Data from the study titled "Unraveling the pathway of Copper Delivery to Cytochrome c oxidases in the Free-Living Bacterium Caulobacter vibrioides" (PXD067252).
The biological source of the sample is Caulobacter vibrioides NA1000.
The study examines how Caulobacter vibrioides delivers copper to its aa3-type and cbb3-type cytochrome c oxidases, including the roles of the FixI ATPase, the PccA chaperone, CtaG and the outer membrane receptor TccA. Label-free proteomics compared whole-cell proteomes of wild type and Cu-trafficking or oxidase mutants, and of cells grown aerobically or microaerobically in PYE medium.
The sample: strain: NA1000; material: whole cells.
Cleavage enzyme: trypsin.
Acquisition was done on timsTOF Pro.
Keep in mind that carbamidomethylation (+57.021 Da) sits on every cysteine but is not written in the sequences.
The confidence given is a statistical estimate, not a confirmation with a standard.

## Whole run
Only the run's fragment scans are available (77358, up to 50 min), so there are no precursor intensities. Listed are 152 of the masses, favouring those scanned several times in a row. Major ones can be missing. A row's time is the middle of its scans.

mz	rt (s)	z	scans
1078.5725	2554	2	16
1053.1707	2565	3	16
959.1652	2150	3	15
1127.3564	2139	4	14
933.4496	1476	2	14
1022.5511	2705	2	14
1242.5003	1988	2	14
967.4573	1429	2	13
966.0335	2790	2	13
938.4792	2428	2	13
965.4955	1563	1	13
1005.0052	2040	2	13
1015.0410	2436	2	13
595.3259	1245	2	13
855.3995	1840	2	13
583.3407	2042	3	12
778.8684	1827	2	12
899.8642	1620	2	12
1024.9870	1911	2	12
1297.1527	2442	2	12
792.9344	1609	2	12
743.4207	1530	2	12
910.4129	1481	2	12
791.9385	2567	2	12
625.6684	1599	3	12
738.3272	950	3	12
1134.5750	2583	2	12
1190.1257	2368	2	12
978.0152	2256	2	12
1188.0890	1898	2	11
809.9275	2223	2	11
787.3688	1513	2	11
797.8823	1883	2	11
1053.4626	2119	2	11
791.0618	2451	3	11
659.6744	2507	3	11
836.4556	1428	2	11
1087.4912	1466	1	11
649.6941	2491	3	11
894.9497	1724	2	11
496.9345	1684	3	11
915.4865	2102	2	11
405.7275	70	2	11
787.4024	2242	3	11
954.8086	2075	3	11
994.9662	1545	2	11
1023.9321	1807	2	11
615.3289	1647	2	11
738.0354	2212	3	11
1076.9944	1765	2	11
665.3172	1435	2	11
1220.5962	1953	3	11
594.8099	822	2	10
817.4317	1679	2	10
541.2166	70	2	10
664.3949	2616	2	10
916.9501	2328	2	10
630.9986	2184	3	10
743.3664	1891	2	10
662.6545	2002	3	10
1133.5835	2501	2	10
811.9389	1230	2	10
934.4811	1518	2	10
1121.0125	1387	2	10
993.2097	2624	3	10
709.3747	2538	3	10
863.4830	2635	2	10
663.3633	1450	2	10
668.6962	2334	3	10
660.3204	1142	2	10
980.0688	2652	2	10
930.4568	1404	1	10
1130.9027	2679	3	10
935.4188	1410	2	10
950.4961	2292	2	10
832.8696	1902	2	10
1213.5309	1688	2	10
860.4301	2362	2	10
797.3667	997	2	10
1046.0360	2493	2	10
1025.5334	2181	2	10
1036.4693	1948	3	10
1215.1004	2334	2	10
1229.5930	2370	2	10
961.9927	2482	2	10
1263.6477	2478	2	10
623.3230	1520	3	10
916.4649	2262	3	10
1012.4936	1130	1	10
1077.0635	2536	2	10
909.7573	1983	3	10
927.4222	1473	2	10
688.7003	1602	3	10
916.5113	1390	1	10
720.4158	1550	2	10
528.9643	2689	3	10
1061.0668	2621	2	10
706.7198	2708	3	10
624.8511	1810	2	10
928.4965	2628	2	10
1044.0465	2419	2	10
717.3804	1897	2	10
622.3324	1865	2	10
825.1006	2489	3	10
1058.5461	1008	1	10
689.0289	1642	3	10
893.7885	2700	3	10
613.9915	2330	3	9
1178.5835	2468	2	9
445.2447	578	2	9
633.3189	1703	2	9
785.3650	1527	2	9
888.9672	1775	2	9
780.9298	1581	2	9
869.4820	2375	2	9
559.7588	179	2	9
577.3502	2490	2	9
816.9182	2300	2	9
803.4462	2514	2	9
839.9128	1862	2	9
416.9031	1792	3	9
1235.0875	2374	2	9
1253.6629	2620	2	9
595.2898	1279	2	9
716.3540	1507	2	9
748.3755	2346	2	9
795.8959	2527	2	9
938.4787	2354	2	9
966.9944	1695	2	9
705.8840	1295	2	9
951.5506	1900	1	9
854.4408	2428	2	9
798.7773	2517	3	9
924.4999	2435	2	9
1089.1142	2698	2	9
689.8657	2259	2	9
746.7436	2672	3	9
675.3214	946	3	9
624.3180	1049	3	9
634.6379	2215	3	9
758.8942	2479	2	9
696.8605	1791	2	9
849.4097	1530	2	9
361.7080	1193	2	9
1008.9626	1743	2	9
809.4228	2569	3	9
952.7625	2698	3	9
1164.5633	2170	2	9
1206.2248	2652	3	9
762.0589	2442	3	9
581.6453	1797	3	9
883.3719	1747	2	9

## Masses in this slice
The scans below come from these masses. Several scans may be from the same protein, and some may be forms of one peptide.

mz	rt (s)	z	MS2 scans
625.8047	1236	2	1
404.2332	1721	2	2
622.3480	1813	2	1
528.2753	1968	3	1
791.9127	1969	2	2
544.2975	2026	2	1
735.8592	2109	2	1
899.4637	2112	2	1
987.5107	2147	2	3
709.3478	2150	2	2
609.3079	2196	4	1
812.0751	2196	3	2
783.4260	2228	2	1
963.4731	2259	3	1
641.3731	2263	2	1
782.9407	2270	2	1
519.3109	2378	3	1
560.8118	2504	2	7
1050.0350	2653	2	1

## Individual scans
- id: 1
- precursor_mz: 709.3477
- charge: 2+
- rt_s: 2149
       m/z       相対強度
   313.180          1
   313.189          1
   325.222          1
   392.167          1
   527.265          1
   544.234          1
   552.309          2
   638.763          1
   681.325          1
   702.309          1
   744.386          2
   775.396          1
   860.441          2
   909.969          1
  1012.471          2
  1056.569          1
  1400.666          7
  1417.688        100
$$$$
Call: RTFFEEFANTR
Assignment confidence: 0.60
Alternative assignments: other 0.40
Source protein: Ribosomal RNA small subunit methyltransferase I (rsmI, A0A0H3C5A7), if the peptide is right
Assigned peaks: 1417.69 [prec] | 681.33 [b5]

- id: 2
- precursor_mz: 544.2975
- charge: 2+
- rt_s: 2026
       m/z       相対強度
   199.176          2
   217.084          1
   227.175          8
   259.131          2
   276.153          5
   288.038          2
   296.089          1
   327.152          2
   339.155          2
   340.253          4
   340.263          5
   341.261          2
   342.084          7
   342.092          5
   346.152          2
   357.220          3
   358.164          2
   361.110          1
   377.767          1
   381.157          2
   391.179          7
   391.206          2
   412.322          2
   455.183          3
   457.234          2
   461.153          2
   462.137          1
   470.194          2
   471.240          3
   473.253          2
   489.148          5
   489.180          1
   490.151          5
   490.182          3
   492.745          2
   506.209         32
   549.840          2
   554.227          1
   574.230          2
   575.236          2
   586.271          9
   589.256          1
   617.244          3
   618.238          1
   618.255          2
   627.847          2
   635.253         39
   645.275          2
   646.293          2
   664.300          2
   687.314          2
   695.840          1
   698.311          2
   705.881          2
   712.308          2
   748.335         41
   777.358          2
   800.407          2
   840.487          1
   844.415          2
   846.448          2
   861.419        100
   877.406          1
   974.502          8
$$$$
Call: LILIEDDEK
Assignment confidence: 0.99
Source protein: Two-component response regulator protein (CCNA_01845, A0A0H3C8Y0)
Assigned peaks: 861.42 [y7] | 748.34 [y6] | 635.25 [y5] | 506.21 [y4] | 974.50 [y8] | 227.18 [b2] | 391.18 [y3] | 340.26 [b3] | 276.15 [y2] | 489.15 [internal-EDDE] | 617.24 [y5-H2O] | 259.13 [y2-NH3] | 489.18 [y4-NH3]

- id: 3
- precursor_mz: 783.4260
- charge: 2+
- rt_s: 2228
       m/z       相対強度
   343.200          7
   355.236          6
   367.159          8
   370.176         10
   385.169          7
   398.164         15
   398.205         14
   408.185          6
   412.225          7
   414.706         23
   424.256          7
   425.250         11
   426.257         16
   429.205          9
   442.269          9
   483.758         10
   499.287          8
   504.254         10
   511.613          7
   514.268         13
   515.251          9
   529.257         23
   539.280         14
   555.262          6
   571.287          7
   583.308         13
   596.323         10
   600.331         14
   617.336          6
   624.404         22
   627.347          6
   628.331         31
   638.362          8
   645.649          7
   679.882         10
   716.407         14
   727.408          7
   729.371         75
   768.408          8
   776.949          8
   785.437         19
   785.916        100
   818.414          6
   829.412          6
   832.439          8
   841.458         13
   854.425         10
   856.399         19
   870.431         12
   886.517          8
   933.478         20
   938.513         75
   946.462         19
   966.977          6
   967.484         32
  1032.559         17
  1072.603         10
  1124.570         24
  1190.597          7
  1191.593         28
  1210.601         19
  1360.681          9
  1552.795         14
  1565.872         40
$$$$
Call: no reliable match

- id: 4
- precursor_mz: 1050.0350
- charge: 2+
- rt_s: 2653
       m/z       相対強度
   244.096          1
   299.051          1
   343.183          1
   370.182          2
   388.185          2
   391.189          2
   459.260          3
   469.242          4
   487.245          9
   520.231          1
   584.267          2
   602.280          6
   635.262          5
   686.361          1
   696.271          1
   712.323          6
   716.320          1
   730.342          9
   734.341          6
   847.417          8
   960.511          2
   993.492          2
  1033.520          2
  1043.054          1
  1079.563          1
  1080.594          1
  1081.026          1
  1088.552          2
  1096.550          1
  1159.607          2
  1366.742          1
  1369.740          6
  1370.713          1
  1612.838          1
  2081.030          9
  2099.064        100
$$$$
Call: TGASAVDQPLAQLIVDETDR
Assignment confidence: 0.99
Source protein: histidine kinase (CCNA_01814, A0A0H3C7H1)
Assigned peaks: 2099.06 [prec] | 730.34 [b8] | 487.25 [b6] | 847.42 [y7] | 712.32 [b8-H2O] | 602.28 [b7] | 1369.74 [y12] | 734.34 [y6] | 635.26 [y5] | 469.24 [b6-H2O] | 459.26 [a6] | 584.27 [b7-H2O] | 993.49 [b11-H2O] | 391.19 [y3] | 960.51 [y8] | 1159.61 [y10] | 388.19 [b5] | 1088.55 [y9] | 716.32 [y6-H2O] | 520.23 [y4] | 1612.84 [y14]

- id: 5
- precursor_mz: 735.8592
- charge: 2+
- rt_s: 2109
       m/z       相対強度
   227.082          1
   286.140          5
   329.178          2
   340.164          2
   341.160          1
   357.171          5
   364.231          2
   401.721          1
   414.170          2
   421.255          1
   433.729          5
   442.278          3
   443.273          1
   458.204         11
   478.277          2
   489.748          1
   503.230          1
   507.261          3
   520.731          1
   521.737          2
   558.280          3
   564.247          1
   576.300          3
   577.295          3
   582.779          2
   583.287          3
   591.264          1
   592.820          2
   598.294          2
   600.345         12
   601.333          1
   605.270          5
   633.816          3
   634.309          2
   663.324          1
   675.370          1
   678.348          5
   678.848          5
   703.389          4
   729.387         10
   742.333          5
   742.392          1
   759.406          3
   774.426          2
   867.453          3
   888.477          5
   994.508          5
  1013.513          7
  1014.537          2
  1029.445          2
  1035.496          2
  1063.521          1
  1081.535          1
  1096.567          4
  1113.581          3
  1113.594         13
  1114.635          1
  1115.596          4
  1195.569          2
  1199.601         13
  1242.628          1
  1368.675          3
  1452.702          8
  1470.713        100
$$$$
Call: DGVWFHEGTPIGR
Assignment confidence: 0.99
Source protein: DUF1285 domain-containing protein (CCNA_00411, A0A0H3C596)
Assigned peaks: 1470.71 [prec] | 1199.60 [y10] | 600.35 [y6] | 458.20 [b4] | 729.39 [y7] | 1013.51 [y9] | 742.33 [b6] | 678.85 [y12++ isotope] | 678.35 [y12++] | 433.73 [y8++] | 605.27 [b5] | 507.26 [y9++] | 442.28 [y4] | 1029.45 [b9]

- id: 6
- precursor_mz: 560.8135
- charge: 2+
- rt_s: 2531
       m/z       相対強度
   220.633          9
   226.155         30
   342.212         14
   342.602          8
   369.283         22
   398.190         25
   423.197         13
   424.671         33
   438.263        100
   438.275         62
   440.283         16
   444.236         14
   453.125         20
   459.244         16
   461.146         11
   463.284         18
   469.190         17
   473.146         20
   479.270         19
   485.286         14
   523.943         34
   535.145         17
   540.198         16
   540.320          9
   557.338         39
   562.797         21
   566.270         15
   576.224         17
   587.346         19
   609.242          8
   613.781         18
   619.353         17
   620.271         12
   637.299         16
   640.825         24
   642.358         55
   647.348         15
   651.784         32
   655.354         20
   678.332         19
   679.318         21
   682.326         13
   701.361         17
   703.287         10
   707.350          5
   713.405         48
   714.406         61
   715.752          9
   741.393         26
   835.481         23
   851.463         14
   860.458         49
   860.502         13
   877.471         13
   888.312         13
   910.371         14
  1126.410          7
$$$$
Call: FLFAGFPPPK
Assignment confidence: 0.99
Source protein: Ribosomal RNA small subunit methyltransferase I (rsmI, A0A0H3C5A7)
Assigned peaks: 438.28 [y4] | 642.36 [y6] | 713.41 [y7] | 226.16 [y2-H2O] | 479.27 [b4] | 877.47 [b8]

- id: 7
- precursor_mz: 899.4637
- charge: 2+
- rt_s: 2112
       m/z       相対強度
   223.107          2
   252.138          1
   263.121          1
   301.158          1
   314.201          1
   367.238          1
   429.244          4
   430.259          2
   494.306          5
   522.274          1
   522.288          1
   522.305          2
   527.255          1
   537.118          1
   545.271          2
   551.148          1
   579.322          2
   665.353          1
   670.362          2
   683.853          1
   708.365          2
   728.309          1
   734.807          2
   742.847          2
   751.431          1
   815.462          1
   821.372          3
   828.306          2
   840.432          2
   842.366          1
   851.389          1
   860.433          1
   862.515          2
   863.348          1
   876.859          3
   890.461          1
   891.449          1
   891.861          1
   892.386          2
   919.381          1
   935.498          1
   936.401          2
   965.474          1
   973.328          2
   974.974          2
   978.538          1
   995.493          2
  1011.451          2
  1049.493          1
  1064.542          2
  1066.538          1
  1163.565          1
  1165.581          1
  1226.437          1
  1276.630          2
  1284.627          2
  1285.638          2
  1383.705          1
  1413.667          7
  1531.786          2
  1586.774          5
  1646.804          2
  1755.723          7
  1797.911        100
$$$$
Call: LVTAHGGLIDFESEPGR
Assignment confidence: 0.90
Source protein: histidine kinase (CCNA_01814, A0A0H3C7H1)
Assigned peaks: 1797.91 [prec] | 1413.67 [y13] | 494.31 [a5] | 821.37 [y7] | 936.40 [y8] | 579.32 [b6] | 545.27 [y5] | 862.52 [b9] | 522.31 [b5] | 742.85 [y14++] | 1276.63 [y12] | 367.24 [b4-H2O] | 1049.49 [y9] | 890.46 [prec-H2O++] | 919.38 [y8-NH3] | 527.26 [y5-H2O]

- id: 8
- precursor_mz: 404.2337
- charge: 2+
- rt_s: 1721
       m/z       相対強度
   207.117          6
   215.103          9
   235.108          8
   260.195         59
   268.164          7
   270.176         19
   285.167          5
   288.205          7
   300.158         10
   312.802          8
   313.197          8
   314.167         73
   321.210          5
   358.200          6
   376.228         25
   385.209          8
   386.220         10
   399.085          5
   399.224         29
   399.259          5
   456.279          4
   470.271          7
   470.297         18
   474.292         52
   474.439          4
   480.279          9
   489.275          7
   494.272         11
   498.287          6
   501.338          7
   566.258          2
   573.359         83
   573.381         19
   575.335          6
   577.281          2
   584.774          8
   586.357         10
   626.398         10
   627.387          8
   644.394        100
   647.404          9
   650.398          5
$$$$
Call: YAVVDLK
Assignment confidence: 0.98
Source protein: Two-component response regulator protein (CCNA_01845, A0A0H3C8Y0)
Assigned peaks: 644.39 [y6] | 573.36 [y5] | 260.20 [y2] | 474.29 [y4] | 626.40 [y6-H2O] | 215.10 [internal-VD] | 235.11 [b2] | 385.21 [internal-AVVD] | 207.12 [a2] | 358.20 [y3-NH3] | 456.28 [y4-H2O]

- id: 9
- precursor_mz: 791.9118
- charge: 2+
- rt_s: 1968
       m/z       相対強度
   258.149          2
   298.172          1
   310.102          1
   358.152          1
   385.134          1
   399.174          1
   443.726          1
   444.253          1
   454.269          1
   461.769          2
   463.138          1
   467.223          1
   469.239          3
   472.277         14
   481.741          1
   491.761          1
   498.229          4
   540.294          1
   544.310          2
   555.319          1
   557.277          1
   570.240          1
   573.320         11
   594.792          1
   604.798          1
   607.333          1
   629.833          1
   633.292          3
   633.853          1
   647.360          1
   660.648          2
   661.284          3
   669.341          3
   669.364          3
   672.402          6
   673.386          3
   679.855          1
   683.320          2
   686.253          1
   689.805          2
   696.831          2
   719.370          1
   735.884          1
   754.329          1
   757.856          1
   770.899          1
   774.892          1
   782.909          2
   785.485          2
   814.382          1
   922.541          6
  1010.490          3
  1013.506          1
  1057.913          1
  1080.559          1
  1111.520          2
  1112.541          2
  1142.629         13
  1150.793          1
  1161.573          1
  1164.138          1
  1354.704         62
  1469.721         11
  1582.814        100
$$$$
Call: LDPDGYHLVTPVEK
Assignment confidence: 0.99
Source protein: DUF1285 domain-containing protein (CCNA_00411, A0A0H3C596)
Assigned peaks: 1582.81 [prec] | 1354.70 [y12] | 472.28 [y4] | 1142.63 [y10] | 573.32 [y5] | 1469.72 [y13] | 922.54 [y8] | 672.40 [y6] | 498.23 [b5] | 1010.49 [b9] | 669.34 [y12-NH3++] | 633.29 [a6] | 661.28 [b6] | 1111.52 [b10] | 782.91 [prec-H2O++] | 258.15 [y2-H2O] | 683.32 [internal-PDGYHL] | 785.49 [y7] | 461.77 [y8++] | 454.27 [y4-H2O] | 358.15 [internal-GYH] | 604.80 [b11++] | 555.32 [y5-H2O] | 298.17 [a3] | 385.13 [internal-DPDG]

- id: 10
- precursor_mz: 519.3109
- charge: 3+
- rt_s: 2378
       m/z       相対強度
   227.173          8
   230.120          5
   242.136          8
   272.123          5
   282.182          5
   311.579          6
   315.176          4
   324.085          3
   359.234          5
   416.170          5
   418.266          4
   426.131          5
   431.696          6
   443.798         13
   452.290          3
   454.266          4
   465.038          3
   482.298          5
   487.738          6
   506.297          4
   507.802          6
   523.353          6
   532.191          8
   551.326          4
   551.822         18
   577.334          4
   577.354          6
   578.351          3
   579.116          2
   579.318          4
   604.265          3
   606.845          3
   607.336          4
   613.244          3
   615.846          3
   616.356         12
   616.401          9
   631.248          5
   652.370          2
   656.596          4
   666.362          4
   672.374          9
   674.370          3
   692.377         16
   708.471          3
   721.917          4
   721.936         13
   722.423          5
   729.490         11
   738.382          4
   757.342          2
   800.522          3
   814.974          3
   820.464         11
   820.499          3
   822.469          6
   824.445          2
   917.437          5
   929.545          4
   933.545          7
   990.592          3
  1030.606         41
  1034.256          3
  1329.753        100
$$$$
Call: LLVEAPIKDAFLAR
Assignment confidence: 0.99
Source protein: NADP+-dependent gamma-glutamyl-gamma-aminobutyraldehyde dehydrogenase (CCNA_03243, A0A0H3CB65)
Assigned peaks: 1329.75 [y12] | 1030.61 [y9] | 692.38 [y6] | 820.46 [y7] | 672.37 [internal-PIKDAF] | 227.17 [b2] | 933.55 [y8] | 577.35 [y5] | 282.18 [internal-API] | 359.23 [y3] | 722.42 [y13++ isotope] | 607.34 [y11-NH3++] | 551.33 [y10++] | 454.27 [internal-PIKD] | 721.92 [y13++] | 674.37 [y6-H2O] | 606.85 [y11-H2O++] | 615.85 [y11++]

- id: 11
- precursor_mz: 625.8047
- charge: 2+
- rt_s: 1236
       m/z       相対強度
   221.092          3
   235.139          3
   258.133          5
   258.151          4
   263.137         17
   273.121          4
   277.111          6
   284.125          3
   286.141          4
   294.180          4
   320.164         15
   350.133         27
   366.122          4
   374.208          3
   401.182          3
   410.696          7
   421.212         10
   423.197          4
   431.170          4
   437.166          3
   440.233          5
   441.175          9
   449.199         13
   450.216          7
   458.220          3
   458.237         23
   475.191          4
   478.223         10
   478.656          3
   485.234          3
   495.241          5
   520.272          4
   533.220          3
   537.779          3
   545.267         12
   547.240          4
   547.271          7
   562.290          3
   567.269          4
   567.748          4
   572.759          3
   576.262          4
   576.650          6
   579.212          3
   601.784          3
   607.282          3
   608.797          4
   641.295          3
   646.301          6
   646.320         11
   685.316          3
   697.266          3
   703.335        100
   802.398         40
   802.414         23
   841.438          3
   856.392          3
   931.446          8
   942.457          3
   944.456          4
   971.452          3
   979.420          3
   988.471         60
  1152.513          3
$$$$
Call: VYGEVGTSPADR
Assignment confidence: 0.99
Source protein: NADP+-dependent gamma-glutamyl-gamma-aminobutyraldehyde dehydrogenase (CCNA_03243, A0A0H3CB65)
Assigned peaks: 703.34 [y7] | 988.47 [y10] | 802.40 [y8] | 350.13 [internal-YGE] | 458.24 [y4] | 263.14 [b2] | 320.16 [b3] | 449.20 [b4] | 545.27 [y5] | 646.32 [y6] | 931.45 [y9] | 440.23 [y4-H2O] | 567.27 [y11-H2O++] | 567.75 [y11-NH3++] | 576.26 [y11++] | 286.14 [internal-GEV] | 273.12 [y2-NH3] | 235.14 [a2] | 221.09 [internal-YG] | 685.32 [y7-H2O] | 971.45 [y10-NH3] | 284.13 [internal-PAD]

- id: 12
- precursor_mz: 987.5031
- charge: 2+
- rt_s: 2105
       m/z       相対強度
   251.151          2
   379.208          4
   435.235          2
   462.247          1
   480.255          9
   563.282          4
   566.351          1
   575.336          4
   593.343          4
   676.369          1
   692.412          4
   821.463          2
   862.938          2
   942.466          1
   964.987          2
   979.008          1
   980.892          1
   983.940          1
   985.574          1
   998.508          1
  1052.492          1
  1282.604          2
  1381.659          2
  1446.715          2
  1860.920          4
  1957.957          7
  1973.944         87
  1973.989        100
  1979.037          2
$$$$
Call: IHQTLVETDFNISETAR
Assignment confidence: 0.99
Source protein: Two-component response regulator protein (CCNA_01845, A0A0H3C8Y0)
Assigned peaks: 1973.99 [prec] | 480.26 [b4] | 575.34 [b5-H2O] | 593.34 [b5] | 563.28 [y5] | 379.21 [b3] | 692.41 [b6] | 1860.92 [y16] | 251.15 [b2] | 1282.60 [y11] | 821.46 [b7] | 1381.66 [y12] | 676.37 [y6] | 1052.49 [y9] | 462.25 [b4-H2O]

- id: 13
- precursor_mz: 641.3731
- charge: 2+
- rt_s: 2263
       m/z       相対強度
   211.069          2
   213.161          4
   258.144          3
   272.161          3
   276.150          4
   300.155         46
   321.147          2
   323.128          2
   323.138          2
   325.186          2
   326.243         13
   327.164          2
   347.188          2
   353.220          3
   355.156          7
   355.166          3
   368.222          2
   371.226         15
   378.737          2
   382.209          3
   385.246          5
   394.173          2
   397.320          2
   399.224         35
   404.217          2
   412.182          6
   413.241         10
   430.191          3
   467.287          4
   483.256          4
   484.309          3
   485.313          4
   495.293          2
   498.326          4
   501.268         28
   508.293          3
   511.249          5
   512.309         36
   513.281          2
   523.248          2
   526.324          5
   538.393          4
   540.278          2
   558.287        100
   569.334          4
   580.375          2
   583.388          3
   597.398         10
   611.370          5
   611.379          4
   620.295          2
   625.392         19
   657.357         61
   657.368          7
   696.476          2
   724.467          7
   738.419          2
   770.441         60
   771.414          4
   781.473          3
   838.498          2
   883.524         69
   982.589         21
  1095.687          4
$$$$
Call: GEIVILVGPGAEK
Assignment confidence: 0.99
Source protein: Ribosomal RNA small subunit methyltransferase I (rsmI, A0A0H3C5A7)
Assigned peaks: 558.29 [y6] | 883.52 [y9] | 657.36 [y7] | 770.44 [y8] | 300.16 [b3] | 512.31 [b5] | 399.22 [b4] | 501.27 [y5] | 982.59 [y10] | 625.39 [b6] | 371.23 [a4] | 326.24 [internal-IVI] | 597.40 [a6] | 724.47 [b7] | 483.26 [y5-H2O] | 213.16 [internal-IV] | 276.15 [y2] | 1095.69 [y11] | 781.47 [b8] | 258.14 [y2-H2O] | 272.16 [a3] | 404.22 [y4] | 540.28 [y6-H2O] | 347.19 [y3]

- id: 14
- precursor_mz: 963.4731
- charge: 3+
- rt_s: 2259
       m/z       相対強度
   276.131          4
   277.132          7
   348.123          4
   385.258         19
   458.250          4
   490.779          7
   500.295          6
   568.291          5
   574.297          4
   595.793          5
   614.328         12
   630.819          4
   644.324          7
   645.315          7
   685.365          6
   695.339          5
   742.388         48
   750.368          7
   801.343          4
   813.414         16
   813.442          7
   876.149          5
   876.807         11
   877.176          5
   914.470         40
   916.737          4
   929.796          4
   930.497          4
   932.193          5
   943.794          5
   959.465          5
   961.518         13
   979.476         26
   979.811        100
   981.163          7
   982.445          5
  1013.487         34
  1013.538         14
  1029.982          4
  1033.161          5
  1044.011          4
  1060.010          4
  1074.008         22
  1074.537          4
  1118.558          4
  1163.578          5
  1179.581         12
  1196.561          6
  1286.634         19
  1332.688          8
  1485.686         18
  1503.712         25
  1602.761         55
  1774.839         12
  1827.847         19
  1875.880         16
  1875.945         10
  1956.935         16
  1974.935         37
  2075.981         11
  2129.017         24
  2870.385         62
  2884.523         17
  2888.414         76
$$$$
Call: VDREGEDLVFQTNVGDTVTAGADNPIR
Assignment confidence: 0.99
Source protein: DUF1285 domain-containing protein (CCNA_00411, A0A0H3C596)
Assigned peaks: 2888.41 [prec] | 1602.76 [b14] | 742.39 [y7] | 914.47 [y9] | 1974.94 [b18] | 1013.49 [b9] | 979.48 [b18-NH3++] | 1503.71 [b13] | 2129.02 [b20-H2O] | 1074.01 [b20++] | 385.26 [y3] | 1286.63 [y13] | 1485.69 [b13-H2O] | 1875.88 [b17] | 1956.94 [b18-H2O] | 813.41 [y8] | 1013.54 [y10] | 1774.84 [b16] | 614.33 [y5] | 2075.98 [b19] | 1875.95 [y18] | 750.37 [y15++] | 685.37 [y6] | 695.34 [b12++] | 1029.98 [b19-NH3++] | 801.34 [b7]

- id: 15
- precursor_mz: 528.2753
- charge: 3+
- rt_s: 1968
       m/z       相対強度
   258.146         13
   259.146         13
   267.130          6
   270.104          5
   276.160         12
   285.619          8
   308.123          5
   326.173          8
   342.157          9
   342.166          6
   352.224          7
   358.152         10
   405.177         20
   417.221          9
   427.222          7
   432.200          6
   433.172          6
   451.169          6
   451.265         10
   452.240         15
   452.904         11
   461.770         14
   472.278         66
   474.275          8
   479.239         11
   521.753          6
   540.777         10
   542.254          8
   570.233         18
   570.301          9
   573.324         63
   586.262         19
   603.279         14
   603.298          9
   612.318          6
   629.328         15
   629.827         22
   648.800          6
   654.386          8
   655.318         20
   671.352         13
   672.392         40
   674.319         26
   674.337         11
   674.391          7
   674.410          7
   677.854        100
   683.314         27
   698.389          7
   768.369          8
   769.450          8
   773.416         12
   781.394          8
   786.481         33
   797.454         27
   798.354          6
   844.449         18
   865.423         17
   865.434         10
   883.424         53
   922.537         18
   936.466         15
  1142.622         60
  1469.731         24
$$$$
Same neutral mass as scan 9, at another charge and at about the same time. Recurring here: that scan's y4, y5, y6, y8, y8++, y10 and y13.
Call: LDPDGYHLVTPVEK
Assignment confidence: 0.99
Source protein: DUF1285 domain-containing protein (CCNA_00411, A0A0H3C596)
Assigned peaks: 677.85 [y12++] | 472.28 [y4] | 573.32 [y5] | 1142.62 [y10] | 672.39 [y6] | 683.31 [internal-PDGYHL] | 1469.73 [y13] | 629.83 [y11++ isotope] | 570.23 [internal-PDGYH] | 922.54 [y8] | 452.24 [y12+++] | 629.33 [y11++] | 461.77 [y8++] | 258.15 [y2-H2O] | 276.16 [y2] | 451.27 [internal-HLVT] | 358.15 [internal-GYH] | 654.39 [y6-H2O] | 326.17 [b3] | 427.22 [internal-TPVE] | 798.35 [b7] | 433.17 [internal-PDGY]

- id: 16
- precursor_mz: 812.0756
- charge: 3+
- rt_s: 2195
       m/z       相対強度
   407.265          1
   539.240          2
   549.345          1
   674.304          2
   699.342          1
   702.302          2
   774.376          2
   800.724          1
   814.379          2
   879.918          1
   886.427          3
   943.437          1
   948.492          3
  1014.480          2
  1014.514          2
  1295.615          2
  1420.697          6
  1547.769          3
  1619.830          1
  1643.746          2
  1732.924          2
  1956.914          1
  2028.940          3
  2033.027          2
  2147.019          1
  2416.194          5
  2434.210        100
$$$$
Call: LGACHYLAKPSNTDDIEAAFLK
Assignment confidence: 0.90
Source protein: Two-component response regulator protein (CCNA_01845, A0A0H3C8Y0)
Assigned peaks: 2434.21 [prec] | 1420.70 [y13] | 948.49 [y17++] | 886.43 [b8] | 1014.51 [b9] | 774.38 [y21+++] | 1014.48 [b19++] | 702.30 [b6] | 539.24 [b5] | 1295.62 [b12-NH3] | 1732.92 [y16] | 1643.75 [b15] | 2033.03 [y18] | 674.30 [a6] | 1956.91 [b18] | 943.44 [b17++] | 407.27 [y3] | 1619.83 [y15] | 549.35 [y5]

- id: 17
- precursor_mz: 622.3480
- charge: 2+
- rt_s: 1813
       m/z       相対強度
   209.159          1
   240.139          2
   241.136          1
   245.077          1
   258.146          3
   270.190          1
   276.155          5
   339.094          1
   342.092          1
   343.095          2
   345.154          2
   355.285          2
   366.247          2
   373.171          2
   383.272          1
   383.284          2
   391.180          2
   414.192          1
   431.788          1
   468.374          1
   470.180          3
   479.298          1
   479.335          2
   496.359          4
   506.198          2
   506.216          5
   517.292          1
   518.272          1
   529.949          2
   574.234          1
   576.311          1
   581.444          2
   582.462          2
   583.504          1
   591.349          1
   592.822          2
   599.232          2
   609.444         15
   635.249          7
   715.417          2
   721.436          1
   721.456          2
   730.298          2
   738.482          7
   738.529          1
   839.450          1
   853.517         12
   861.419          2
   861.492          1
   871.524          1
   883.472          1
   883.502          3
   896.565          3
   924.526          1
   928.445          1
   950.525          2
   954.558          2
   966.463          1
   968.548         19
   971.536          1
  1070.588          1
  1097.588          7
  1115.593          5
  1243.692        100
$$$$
Against scan 2, the neutral mass is about 156.10 Da heavier. Recurring here: scan 2's y2, y3, y4, y5 and y7. Shifted by that mass: that scan's b2 to 383.27 (b3 here), b3 to 496.36 (b4 here).
Call: RLILIEDDEK
Assignment confidence: 0.99
Source protein: Two-component response regulator protein (CCNA_01845, A0A0H3C8Y0)
Assigned peaks: 1243.69 [prec] | 968.55 [b8] | 609.44 [b5] | 853.52 [b7] | 1097.59 [b9] | 738.48 [b6] | 635.25 [y5] | 276.16 [y2] | 506.22 [y4] | 496.36 [b4] | 258.15 [y2-H2O] | 861.42 [y7] | 366.25 [b3-NH3] | 479.34 [b4-NH3] | 355.29 [a3] | 373.17 [y3-H2O] | 391.18 [y3] | 721.46 [b6-NH3] | 950.53 [b8-H2O] | 383.27 [b3] | 270.19 [b2]

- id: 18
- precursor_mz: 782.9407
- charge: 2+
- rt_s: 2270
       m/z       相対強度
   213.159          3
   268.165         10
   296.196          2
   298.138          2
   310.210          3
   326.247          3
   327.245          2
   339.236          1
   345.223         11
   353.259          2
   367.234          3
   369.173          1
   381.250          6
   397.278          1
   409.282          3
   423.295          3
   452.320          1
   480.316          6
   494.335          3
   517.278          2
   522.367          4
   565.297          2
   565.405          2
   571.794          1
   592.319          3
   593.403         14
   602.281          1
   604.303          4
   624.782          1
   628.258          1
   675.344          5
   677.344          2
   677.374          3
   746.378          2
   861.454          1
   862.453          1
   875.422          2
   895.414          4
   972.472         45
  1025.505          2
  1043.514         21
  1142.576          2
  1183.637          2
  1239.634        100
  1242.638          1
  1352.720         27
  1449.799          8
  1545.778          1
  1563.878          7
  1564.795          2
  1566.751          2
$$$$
Call: VLLPVAPEAASGDVRA
Assignment confidence: 0.99
Source protein: histidine kinase (CCNA_01814, A0A0H3C7H1)
Assigned peaks: 1239.63 [y13] | 972.47 [y10] | 1352.72 [y14] | 1043.51 [y11] | 593.40 [b6] | 345.22 [y3] | 268.17 [internal-PVA] | 381.25 [internal-LPVA] | 675.34 [y7] | 604.30 [y6] | 522.37 [b5] | 326.25 [b3] | 213.16 [b2] | 310.21 [internal-LPV] | 423.30 [b4] | 565.41 [a6] | 746.38 [y8] | 1142.58 [y12] | 517.28 [y5] | 1025.51 [y11-H2O] | 875.42 [y9] | 565.30 [internal-PVAPEA] | 298.14 [internal-APE] | 571.79 [y12++]

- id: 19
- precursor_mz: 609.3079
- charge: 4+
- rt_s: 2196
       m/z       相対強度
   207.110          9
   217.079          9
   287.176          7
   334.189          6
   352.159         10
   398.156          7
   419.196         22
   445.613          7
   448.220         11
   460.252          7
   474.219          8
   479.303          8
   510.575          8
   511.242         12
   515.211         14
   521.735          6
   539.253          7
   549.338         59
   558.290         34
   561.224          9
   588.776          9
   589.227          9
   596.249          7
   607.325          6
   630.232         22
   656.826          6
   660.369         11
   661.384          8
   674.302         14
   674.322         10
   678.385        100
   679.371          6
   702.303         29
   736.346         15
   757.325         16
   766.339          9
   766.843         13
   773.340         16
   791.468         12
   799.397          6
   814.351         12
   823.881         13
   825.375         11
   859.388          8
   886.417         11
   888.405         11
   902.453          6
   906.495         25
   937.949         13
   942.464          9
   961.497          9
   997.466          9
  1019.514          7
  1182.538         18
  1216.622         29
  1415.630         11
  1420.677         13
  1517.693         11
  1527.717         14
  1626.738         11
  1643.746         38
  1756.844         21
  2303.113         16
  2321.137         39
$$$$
Same neutral mass as scan 16, at another charge and at about the same time. Shared peaks include scan 16's b6, b8, b15, y5 and y13.
Call: LGACHYLAKPSNTDDIEAAFLK
Assignment confidence: 0.90
Source protein: Two-component response regulator protein (CCNA_01845, A0A0H3C8Y0)
Assigned peaks: 678.39 [y6] | 549.34 [y5] | 2321.14 [y21] | 1643.75 [b15] | 702.30 [b6] | 906.50 [y8] | 419.20 [internal-EAAF] | 630.23 [internal-PSNTDD] | 1756.84 [b16] | 2303.11 [y21-H2O] | 515.21 [internal-PSNTD] | 1420.68 [y13] | 791.47 [y7] | 1626.74 [b15-NH3] | 660.37 [y6-H2O] | 886.42 [b8] | 656.83 [b12++]

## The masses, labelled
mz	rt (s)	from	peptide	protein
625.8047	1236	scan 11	VYGEVGTSPADR	NADP+-dependent gamma-glutamyl-gamma-aminobutyraldehyde dehydrogenase (A0A0H3CB65)
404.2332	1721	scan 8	YAVVDLK	Two-component response regulator protein (A0A0H3C8Y0)
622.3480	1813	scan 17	RLILIEDDEK	Two-component response regulator protein (A0A0H3C8Y0)
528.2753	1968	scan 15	LDPDGYHLVTPVEK	DUF1285 domain-containing protein (A0A0H3C596)
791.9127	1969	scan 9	LDPDGYHLVTPVEK	DUF1285 domain-containing protein (A0A0H3C596)
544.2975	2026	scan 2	LILIEDDEK	Two-component response regulator protein (A0A0H3C8Y0)
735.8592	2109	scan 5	DGVWFHEGTPIGR	DUF1285 domain-containing protein (A0A0H3C596)
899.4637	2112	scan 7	LVTAHGGLIDFESEPGR	histidine kinase (A0A0H3C7H1)
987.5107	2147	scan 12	IHQTLVETDFNISETAR	Two-component response regulator protein (A0A0H3C8Y0)
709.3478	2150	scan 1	RTFFEEFANTR (uncertain)	rsmI, if the peptide is right
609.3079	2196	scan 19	LGACHYLAKPSNTDDIEAAFLK	Two-component response regulator protein (A0A0H3C8Y0)
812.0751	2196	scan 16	LGACHYLAKPSNTDDIEAAFLK	Two-component response regulator protein (A0A0H3C8Y0)
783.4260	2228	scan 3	unknown	-
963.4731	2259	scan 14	VDREGEDLVFQTNVGDTVTAGADNPIR	DUF1285 domain-containing protein (A0A0H3C596)
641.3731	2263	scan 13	GEIVILVGPGAEK	rsmI
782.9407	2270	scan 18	VLLPVAPEAASGDVRA	histidine kinase (A0A0H3C7H1)
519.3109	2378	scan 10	LLVEAPIKDAFLAR	NADP+-dependent gamma-glutamyl-gamma-aminobutyraldehyde dehydrogenase (A0A0H3CB65)
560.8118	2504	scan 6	FLFAGFPPPK	rsmI
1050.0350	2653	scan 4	TGASAVDQPLAQLIVDETDR	histidine kinase (A0A0H3C7H1)

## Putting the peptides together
- Scans 2, 8, 12, 16, 17 and 19: 5 peptides of Two-component response regulator protein (CCNA_01845, A0A0H3C8Y0). These scans cover residues 6-15, 51-57, 97-118 and 142-158 of its 177 residues.
- Scans 4, 7 and 18: 3 peptides of histidine kinase (CCNA_01814, A0A0H3C7H1). These scans cover residues 164-183, 337-353 and 358-373 of its 373 residues.
- Scans 5, 9, 14 and 15: 3 peptides of DUF1285 domain-containing protein (CCNA_00411, A0A0H3C596). These scans cover residues 46-58, 71-84 and 99-125 of its 187 residues.
- Scans 6 and 13: 2 peptides of Ribosomal RNA small subunit methyltransferase I (rsmI, A0A0H3C5A7). These scans cover residues 144-153 and 229-241 of its 290 residues. Scan 1 may belong here too.
- Scans 10 and 11: 2 peptides of NADP+-dependent gamma-glutamyl-gamma-aminobutyraldehyde dehydrogenase (CCNA_03243, A0A0H3CB65). These scans cover residues 139-150 and 309-322 of its 499 residues.